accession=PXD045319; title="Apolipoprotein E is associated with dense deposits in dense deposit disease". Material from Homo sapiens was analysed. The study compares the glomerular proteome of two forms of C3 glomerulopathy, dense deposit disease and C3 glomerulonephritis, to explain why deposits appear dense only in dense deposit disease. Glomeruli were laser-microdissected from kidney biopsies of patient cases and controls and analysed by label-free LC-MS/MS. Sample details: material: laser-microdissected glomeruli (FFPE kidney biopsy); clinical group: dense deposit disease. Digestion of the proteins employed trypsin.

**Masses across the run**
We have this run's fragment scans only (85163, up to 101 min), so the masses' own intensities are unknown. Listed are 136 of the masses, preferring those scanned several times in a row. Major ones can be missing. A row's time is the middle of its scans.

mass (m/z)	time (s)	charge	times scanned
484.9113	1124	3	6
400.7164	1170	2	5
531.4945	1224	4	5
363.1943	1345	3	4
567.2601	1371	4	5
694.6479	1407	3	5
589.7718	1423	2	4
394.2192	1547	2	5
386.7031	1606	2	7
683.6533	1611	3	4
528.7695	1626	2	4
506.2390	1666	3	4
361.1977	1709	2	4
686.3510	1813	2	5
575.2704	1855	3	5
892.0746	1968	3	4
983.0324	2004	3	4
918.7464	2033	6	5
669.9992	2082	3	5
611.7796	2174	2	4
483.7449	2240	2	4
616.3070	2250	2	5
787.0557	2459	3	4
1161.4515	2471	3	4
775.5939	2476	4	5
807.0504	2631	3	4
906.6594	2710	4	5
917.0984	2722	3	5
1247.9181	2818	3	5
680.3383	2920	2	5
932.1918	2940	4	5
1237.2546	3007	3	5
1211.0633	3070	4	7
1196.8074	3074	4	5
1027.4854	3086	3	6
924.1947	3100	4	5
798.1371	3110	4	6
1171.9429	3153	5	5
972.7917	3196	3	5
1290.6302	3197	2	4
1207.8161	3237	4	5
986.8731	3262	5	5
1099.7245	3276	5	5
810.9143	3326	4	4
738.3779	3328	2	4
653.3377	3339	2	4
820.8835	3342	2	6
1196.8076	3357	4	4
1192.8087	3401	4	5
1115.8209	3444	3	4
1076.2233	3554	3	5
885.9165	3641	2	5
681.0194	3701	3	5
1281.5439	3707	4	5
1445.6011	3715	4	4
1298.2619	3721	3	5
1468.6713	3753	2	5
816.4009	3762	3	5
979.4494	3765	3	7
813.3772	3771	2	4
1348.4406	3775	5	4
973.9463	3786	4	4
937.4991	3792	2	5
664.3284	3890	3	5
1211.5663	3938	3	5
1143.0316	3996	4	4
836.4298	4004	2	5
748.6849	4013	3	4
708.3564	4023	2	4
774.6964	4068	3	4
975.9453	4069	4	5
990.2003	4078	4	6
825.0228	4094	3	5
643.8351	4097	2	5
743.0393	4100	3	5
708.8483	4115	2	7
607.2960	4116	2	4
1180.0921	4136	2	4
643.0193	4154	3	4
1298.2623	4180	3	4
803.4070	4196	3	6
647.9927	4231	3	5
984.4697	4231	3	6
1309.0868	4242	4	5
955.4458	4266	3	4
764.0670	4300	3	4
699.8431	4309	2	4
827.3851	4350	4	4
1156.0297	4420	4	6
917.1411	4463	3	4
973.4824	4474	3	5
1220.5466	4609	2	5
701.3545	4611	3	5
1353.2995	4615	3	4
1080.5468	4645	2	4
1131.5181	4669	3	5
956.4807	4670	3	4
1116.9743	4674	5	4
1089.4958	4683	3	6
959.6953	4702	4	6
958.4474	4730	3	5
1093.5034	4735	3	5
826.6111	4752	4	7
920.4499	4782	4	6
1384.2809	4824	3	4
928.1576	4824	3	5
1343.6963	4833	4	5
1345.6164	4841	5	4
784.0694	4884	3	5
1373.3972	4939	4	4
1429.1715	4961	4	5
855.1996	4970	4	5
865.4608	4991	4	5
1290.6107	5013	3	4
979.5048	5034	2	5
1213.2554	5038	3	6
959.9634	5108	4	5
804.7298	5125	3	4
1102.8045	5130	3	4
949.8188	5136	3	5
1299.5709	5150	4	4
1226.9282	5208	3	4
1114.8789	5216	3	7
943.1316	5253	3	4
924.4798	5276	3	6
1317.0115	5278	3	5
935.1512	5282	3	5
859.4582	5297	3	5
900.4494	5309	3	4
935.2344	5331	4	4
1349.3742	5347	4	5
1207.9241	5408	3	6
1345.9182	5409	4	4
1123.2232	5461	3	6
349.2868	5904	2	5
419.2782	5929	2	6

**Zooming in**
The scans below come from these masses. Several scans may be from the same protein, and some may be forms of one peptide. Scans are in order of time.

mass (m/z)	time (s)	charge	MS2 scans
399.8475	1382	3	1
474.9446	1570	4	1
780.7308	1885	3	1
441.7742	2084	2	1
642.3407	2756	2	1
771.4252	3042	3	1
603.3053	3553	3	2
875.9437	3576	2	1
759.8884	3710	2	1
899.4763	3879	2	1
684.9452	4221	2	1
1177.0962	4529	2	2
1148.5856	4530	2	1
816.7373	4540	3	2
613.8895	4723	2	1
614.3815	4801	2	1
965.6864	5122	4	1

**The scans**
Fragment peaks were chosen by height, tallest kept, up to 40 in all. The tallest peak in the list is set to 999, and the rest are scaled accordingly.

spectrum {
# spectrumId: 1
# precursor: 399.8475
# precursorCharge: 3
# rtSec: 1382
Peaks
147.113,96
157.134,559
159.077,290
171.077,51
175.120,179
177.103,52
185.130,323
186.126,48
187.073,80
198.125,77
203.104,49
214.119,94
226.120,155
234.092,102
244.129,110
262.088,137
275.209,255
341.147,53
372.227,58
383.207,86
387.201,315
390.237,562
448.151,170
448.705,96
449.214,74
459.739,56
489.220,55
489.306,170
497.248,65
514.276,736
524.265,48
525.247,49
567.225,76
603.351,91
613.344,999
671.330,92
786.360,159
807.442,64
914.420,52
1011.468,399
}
Fragment annotation:
ion	m/z
y8	1011.468
y3	387.201
a2	159.077
y1	175.120
y6	786.360
y7-H2O++	448.705
y5	671.330
b2	187.073
int(PQD)	341.147
y7	914.420
y4	524.265
Peptide: DAPQDFHPDR
Match probability: 99%
Protein: Filamin-A (FLNA, P21333)
Likely also present: C[+57.0215]TEGFNVDKK (3+, m/z 399.86): y1 147.113, b2 262.088, y2 275.209, y3 390.237, b4 448.151, y4 489.306, y5 603.351, y7 807.442

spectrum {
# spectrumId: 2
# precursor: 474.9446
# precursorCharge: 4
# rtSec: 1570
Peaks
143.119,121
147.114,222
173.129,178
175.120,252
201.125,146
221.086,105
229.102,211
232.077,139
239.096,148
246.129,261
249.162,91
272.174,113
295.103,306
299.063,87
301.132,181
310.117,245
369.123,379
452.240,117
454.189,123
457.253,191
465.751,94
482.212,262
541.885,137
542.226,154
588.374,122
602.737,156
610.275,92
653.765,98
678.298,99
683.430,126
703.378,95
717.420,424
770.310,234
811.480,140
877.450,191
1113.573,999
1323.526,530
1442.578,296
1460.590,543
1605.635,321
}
Fragment annotation:
ion	m/z
y11	1460.590
y10	1323.526
y12-H2O	1605.635
y11-H2O	1442.578
y3	482.212
a2	246.129
y1	175.120
y5	770.310
y9-H2O++	602.737
y12+++	541.885
y6++	454.189
y4	610.275
Peptide: C[+57.0215]LYHTEGEHC[+57.0215]QFC[+57.0215]R
Match probability: 99%
Protein: Laminin subunit beta-1 (LAMB1, P07942)

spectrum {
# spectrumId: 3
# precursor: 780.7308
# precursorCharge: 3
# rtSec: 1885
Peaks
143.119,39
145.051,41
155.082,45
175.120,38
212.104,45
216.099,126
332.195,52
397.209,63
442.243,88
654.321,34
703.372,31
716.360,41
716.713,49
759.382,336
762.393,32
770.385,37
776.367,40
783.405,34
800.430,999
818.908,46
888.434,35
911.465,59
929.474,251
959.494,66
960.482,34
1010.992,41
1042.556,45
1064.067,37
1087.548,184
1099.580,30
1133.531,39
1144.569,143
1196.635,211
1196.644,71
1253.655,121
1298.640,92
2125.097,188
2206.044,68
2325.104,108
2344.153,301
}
Fragment annotation:
ion	m/z
y8	800.430
y9	929.474
y12	1196.635
y22	2125.097
b11	1087.548
b12	1144.569
b2	216.099
y13	1253.655
b14	1298.640
int(PGLE)	397.209
y9-H2O	911.465
y3	332.195
y10	1042.556
int(GP)	155.082
int(GPG)	212.104
y8-NH3	783.405
y7	703.372
y11	1099.580
Peptide: SQGDASK[+14.0157]VTAQGPGLEPSGNIANK
Match probability: 30%
Protein: Filamin-A (FLNA, P21333), if the peptide is right

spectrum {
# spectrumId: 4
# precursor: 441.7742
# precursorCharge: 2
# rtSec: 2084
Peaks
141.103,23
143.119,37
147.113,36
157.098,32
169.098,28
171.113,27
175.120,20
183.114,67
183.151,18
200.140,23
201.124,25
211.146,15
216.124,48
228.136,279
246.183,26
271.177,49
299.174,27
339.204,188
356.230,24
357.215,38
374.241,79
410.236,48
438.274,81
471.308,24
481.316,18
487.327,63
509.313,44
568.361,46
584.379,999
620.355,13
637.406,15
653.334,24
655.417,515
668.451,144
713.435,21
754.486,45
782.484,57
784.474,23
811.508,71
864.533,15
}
Fragment annotation:
ion	m/z
y5	584.379
y6	655.417
b3	228.136
int(PLQ)	339.204
int(PLQV)	438.274
y3	374.241
y8	811.508
y4	487.327
a4	271.177
y7	754.486
b6	509.313
y3-NH3	357.215
int(VA-CO)	143.119
y1	147.113
int(GV)	157.098
int(AP)	169.098
b4	299.174
int(VA)	171.113
y2	246.183
y3-H2O	356.230
a3	200.140
int(AP-CO)	141.103
a6	481.316
int(PL-CO)	183.151
int(PL)	211.146
Peptide: AGVAPLQVK
Match probability: 99%
Protein: Filamin-A (FLNA, P21333)

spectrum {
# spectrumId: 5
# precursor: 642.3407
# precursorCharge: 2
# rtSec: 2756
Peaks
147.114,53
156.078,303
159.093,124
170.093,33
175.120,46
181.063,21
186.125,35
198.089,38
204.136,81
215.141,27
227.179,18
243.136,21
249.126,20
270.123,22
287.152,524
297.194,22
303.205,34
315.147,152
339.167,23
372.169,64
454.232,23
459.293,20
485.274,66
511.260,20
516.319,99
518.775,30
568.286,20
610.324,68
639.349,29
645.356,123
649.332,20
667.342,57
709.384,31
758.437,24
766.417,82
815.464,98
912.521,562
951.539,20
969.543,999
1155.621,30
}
Fragment annotation:
ion	m/z
y11	969.543
y10	912.521
a2	287.152
b2	315.147
imm. W	159.093
y7	645.356
y6	516.319
y9	815.464
y2	204.136
y11++	485.274
b3	372.169
y1	147.114
y2-H2O	186.125
y3	303.205
y12	1155.621
int(LE-CO)	215.141
y8	758.437
int(PGLEG)	454.232
int(LE)	243.136
y5	459.293
y11-H2O	951.539
Peptide: [+57.0215]-AWGPGLEGGVVGK
Match probability: 75%
Protein: Filamin-A (FLNA, P21333), if the peptide is right

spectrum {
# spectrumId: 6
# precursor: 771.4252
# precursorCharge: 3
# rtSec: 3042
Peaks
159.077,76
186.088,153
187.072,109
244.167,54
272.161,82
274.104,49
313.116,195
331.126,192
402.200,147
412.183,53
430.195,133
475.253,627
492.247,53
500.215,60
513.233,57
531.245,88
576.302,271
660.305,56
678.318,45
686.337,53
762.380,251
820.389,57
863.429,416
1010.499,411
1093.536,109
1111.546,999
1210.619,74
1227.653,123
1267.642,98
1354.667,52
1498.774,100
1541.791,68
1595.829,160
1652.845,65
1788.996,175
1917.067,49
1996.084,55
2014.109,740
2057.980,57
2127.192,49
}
Fragment annotation: nothing assigned
Peptide: unassigned

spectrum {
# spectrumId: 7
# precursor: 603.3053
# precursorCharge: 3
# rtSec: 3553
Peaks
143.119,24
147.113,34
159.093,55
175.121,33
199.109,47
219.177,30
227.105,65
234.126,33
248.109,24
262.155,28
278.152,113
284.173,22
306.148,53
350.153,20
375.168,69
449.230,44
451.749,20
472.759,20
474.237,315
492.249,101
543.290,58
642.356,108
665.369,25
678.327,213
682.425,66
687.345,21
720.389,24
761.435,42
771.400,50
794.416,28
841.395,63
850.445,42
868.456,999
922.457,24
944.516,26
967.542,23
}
Fragment annotation:
ion	m/z
y8	868.456
b4-H2O	474.237
b5	678.327
a2	278.152
y6	642.356
b4	492.249
b3-H2O	375.168
int(PE)	227.105
b6	841.395
y5	543.290
imm. W	159.093
b2	306.148
y7	771.400
int(PE-CO)	199.109
y8-H2O	850.445
y1	147.113
b7-H2O	922.457
y2	284.173
int(WY)	350.153
Peptide: [+57.0215]-TFSVWYVPEVTGTHK
Match probability: 75%
Protein: Filamin-A (FLNA, P21333), if the peptide is right

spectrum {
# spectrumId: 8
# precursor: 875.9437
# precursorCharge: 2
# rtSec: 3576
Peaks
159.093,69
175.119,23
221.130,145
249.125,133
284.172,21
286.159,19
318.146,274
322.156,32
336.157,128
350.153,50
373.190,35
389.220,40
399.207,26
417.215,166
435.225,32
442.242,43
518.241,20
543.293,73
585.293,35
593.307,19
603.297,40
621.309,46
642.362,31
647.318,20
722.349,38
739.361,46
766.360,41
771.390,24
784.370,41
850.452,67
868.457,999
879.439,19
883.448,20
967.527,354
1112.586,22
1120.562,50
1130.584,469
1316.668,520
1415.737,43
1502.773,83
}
Fragment annotation:
ion	m/z
y8	868.457
y11	1316.668
y10	1130.584
y9	967.527
b3-H2O	318.146
b4-H2O	417.215
a2	221.130
b2	249.125
b3	336.157
y13	1502.773
y5	543.293
imm. W	159.093
y8-H2O	850.452
int(WY)	350.153
b5	621.309
y12	1415.737
y4	442.242
b6	784.370
b6-H2O	766.360
b5-H2O	603.297
int(PEVTGT)	585.293
int(SVW)	373.190
int(WY-CO)	322.156
b4	435.225
y6	642.362
y10-H2O	1112.586
y2	284.172
b7	883.448
int(VW)	286.159
Peptide: TFSVWYVPEVTGTHK
Match probability: 99%
Protein: Filamin-A (FLNA, P21333)

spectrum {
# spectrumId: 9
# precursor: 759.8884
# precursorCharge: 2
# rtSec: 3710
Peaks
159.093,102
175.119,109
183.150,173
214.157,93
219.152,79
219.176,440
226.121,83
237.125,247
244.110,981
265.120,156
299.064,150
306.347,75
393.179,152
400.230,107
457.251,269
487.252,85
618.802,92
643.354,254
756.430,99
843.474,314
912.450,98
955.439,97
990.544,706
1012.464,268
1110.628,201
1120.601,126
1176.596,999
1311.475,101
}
Fragment annotation:
ion	m/z
y11	1176.596
b2	244.110
y9	990.544
y8	843.474
y4	457.251
y6	643.354
y1	175.119
y3	400.230
imm. W	159.093
y7	756.430
y9-NH3++	487.252
Peptide: GWVGEFSLSVGPQR
Match probability: 99%
Protein: 182 kDa tankyrase-1-binding protein (TNKS1BP1, Q9C0C2)

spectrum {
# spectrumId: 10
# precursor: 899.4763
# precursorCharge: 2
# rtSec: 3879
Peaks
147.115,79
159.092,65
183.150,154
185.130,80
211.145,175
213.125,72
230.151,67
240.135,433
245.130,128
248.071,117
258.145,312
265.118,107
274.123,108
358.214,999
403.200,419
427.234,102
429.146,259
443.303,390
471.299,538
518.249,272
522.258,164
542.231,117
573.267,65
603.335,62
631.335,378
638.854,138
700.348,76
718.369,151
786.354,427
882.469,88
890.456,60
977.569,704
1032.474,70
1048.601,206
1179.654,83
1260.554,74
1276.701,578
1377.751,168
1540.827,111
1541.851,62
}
Fragment annotation:
ion	m/z
y9	977.569
y12	1276.701
b2-H2O	240.135
b3-H2O	403.200
b2	258.145
y10	1048.601
y13	1377.751
b4	522.258
y12++	638.854
y14	1540.827
int(TY)	265.118
y11	1179.654
y1	147.115
a2	230.151
Peptide: [+57.0215]-VTYTPMAPGSYLISIK
Match probability: 40%
Protein: Filamin-A (FLNA, P21333), if the peptide is right

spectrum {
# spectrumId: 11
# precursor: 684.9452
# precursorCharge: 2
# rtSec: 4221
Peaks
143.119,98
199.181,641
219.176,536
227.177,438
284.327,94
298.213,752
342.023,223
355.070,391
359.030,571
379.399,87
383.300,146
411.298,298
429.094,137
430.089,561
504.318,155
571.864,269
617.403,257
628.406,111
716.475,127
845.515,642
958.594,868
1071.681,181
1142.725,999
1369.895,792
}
Fragment annotation:
ion	m/z
y10	1142.725
y8	958.594
b3	298.213
y7	845.515
a2	199.181
b2	227.177
b4	411.298
y10++	571.864
y5	617.403
y9	1071.681
y4	504.318
y6	716.475
y11++	628.406
Peptide: LIALLEVLSQK[+14.0157]K
Match probability: 45%
Runners-up: LIALLEVLSQKK[+14.0157], 40%
Localization is not certain.
Protein: Filamin-A (FLNA, P21333)

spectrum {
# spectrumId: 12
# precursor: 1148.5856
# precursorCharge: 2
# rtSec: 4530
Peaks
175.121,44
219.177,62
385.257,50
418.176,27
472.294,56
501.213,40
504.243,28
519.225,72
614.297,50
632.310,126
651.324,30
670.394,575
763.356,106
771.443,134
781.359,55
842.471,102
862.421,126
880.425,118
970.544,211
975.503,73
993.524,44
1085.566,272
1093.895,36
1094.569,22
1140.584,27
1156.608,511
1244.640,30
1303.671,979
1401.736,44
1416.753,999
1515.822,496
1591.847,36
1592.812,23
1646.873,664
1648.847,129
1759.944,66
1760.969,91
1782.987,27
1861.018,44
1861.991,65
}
Fragment annotation:
ion	m/z
y13	1416.753
y12	1303.671
y15	1646.873
y6	670.394
y11	1156.608
y14	1515.822
y10	1085.566
y9	970.544
y7	771.443
b9-H2O	862.421
b7-H2O	632.310
b9	880.425
b8-H2O	763.356
y8	842.471
b10-H2O	975.503
b6-H2O	519.225
y16	1759.944
y4	472.294
b8	781.359
y3	385.257
y1	175.121
y17	1861.018
b10	993.524
b5-H2O	418.176
b11	1140.584
Peptide: GAGSYTIMVLFADQATPTSPIR
Match probability: 99%
Protein: Filamin-A (FLNA, P21333)

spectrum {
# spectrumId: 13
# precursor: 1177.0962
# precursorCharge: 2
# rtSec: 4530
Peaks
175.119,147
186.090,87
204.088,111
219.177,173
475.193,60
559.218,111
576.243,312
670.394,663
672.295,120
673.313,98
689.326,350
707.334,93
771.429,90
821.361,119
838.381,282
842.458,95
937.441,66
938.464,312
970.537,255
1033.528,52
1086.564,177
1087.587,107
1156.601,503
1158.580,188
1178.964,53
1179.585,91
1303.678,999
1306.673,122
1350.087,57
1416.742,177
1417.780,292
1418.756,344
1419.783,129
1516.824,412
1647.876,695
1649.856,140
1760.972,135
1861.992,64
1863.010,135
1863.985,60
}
Against scan 12, the neutral mass is about 57.02 Da heavier. Shared peaks include that scan's y1, y6, y7, y8, y9, y11, y12 and y13. Moved by the same mass: that scan's b8 to 838.381, b9 to 937.441.
Fragment annotation:
ion	m/z
y12	1303.678
y6	670.394
y11	1156.601
b7-H2O	689.326
b6-H2O	576.243
b8	838.381
y9	970.537
y13	1416.742
y1	175.119
y8	842.458
b7	707.334
b11-H2O	1179.585
y7	771.429
b2	186.090
b9	937.441
b5-H2O	475.193
Peptide: [+57.0215]-GAGSYTIMVLFADQATPTSPIR
Match probability: 55%
Protein: Filamin-A (FLNA, P21333), if the peptide is right

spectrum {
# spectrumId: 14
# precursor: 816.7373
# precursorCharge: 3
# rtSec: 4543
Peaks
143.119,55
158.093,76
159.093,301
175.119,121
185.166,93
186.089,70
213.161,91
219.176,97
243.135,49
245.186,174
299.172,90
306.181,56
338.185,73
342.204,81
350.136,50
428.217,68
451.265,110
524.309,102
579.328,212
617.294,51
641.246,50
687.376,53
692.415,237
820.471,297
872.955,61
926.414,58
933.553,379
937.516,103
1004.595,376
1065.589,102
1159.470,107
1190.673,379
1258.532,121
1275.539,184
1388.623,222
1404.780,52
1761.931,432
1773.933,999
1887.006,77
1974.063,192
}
Fragment annotation:
ion	m/z
y9	1190.673
y7	933.553
y8	1004.595
imm. W	159.093
y6	820.471
y5	692.415
y4	579.328
b12	1258.532
y1	175.119
y3	451.265
b11	1159.470
b3	299.172
a2	158.093
y2	338.185
b2	186.089
b4	428.217
y11	1404.780
int(LE)	243.135
Peptide: NALEEAGC[+57.0215]QADVWALQLQLYR
Match probability: 99%
Protein: Apolipoprotein F (APOF, Q13790)

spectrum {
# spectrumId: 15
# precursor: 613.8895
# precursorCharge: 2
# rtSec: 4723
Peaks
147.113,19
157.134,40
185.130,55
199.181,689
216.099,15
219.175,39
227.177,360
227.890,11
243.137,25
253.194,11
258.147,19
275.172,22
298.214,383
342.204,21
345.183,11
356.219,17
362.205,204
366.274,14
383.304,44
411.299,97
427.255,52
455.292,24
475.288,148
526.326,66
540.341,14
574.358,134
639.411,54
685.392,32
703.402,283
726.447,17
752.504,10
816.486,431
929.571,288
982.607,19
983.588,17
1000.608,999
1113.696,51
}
Fragment annotation:
ion	m/z
y9	1000.608
a2	199.181
y7	816.486
b3	298.214
b2	227.177
y8	929.571
y6	703.402
y3	362.205
y4	475.288
y5	574.358
b4	411.299
int(IA)	185.130
int(ALLE)	427.255
y10	1113.696
a4	383.304
int(IA-CO)	157.134
y6-H2O	685.392
int(LE)	243.137
int(LLEV)	455.292
y2	275.172
int(LEV)	342.204
y1	147.113
y2-NH3	258.147
int(LLE)	356.219
y9-NH3	983.588
int(SQ)	216.099
Peptide: LIALLEVLSQK
Match probability: 99%
Protein: Filamin-A (FLNA, P21333) (or a close relative)

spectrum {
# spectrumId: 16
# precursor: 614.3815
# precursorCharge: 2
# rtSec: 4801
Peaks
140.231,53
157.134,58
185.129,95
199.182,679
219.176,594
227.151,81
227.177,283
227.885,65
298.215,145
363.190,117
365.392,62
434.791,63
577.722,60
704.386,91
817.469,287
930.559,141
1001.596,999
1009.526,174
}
Relative to scan 15, this peptide measures about 0.98 Da heavier. The peaks in common include that scan's b2 and b3. Shifted by that mass: that scan's y3 to 363.190, y6 to 704.386, y7 to 817.469, y8 to 930.559, y9 to 1001.596.
Fragment annotation:
ion	m/z
y9	1001.596
a2	199.182
y7	817.469
b2	227.177
b3	298.215
y8	930.559
y3	363.190
int(IA)	185.129
y6	704.386
int(IA-CO)	157.134
Peptide: LIALLEVLSQ[+0.9840]K
Match probability: 95%
Protein: Filamin-A (FLNA, P21333) (or a close relative)

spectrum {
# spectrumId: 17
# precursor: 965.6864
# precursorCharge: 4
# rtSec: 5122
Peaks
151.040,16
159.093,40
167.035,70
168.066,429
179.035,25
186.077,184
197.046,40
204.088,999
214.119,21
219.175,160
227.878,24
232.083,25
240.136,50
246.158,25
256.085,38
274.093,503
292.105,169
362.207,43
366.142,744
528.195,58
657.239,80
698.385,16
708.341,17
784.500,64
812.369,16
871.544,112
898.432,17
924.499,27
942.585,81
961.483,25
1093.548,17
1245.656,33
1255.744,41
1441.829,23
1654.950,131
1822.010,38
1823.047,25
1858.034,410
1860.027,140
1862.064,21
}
Fragment annotation:
ion	m/z
ox HexNAc	204.088
ox HexHexNAc	366.142
ox NeuAc-H2O	274.093
ox HexNAc-2H2O	168.066
Y1	1858.034
ox HexNAc-H2O	186.077
ox NeuAc	292.105
Y0	1654.950
y8	871.544
y9	942.585
ox HexHexNAcNeuAc	657.239
y7	784.500
ox Hex2HexNAc	528.195
y12	1255.744
y2	246.158
y14	1441.829
b2	214.119
Peptide: N[+2204.7724]VSVEALASALQLLAR
Match probability: 90%
Protein: Apolipoprotein F (APOF, Q13790)

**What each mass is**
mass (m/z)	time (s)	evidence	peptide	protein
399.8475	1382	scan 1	DAPQDFHPDR	FLNA
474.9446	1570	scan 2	C[+57.0215]LYHTEGEHC[+57.0215]QFC[+57.0215]R	LAMB1
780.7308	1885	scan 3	SQGDASK[+14.0157]VTAQGPGLEPSGNIANK (only a guess)	FLNA, if the peptide is right
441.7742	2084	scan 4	AGVAPLQVK	FLNA
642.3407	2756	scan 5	[+57.0215]-AWGPGLEGGVVGK (uncertain)	FLNA, if the peptide is right
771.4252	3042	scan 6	not assigned	-
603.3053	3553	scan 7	[+57.0215]-TFSVWYVPEVTGTHK (uncertain)	FLNA, if the peptide is right
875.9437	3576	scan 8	TFSVWYVPEVTGTHK	FLNA
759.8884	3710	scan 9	GWVGEFSLSVGPQR	TNKS1BP1
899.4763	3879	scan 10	[+57.0215]-VTYTPMAPGSYLISIK (only a guess)	FLNA, if the peptide is right
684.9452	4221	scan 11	LIALLEVLSQK[+14.0157]K (site uncertain)	FLNA
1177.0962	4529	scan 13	[+57.0215]-GAGSYTIMVLFADQATPTSPIR (uncertain)	FLNA, if the peptide is right
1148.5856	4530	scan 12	GAGSYTIMVLFADQATPTSPIR	FLNA
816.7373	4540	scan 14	NALEEAGC[+57.0215]QADVWALQLQLYR	APOF
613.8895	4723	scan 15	LIALLEVLSQK	FLNA (or a close relative)
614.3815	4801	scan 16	LIALLEVLSQ[+0.9840]K	FLNA (or a close relative)
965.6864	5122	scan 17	N[+2204.7724]VSVEALASALQLLAR	APOF

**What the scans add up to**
- Scans 1, 4, 8, 11, 12, 15 and 16: 6 peptides of Filamin-A (FLNA, P21333). These scans cover residues 77-88, 341-355, 665-674, 842-863 and 1478-1486 of its 2647 residues. 1 of the peptides could also come from a close relative. Scans 3, 5, 7, 10 and 13 may belong here too.
- Scans 14 and 17: 2 peptides of Apolipoprotein F (APOF, Q13790). These scans cover residues 93-113 and 139-154 of its 326 residues.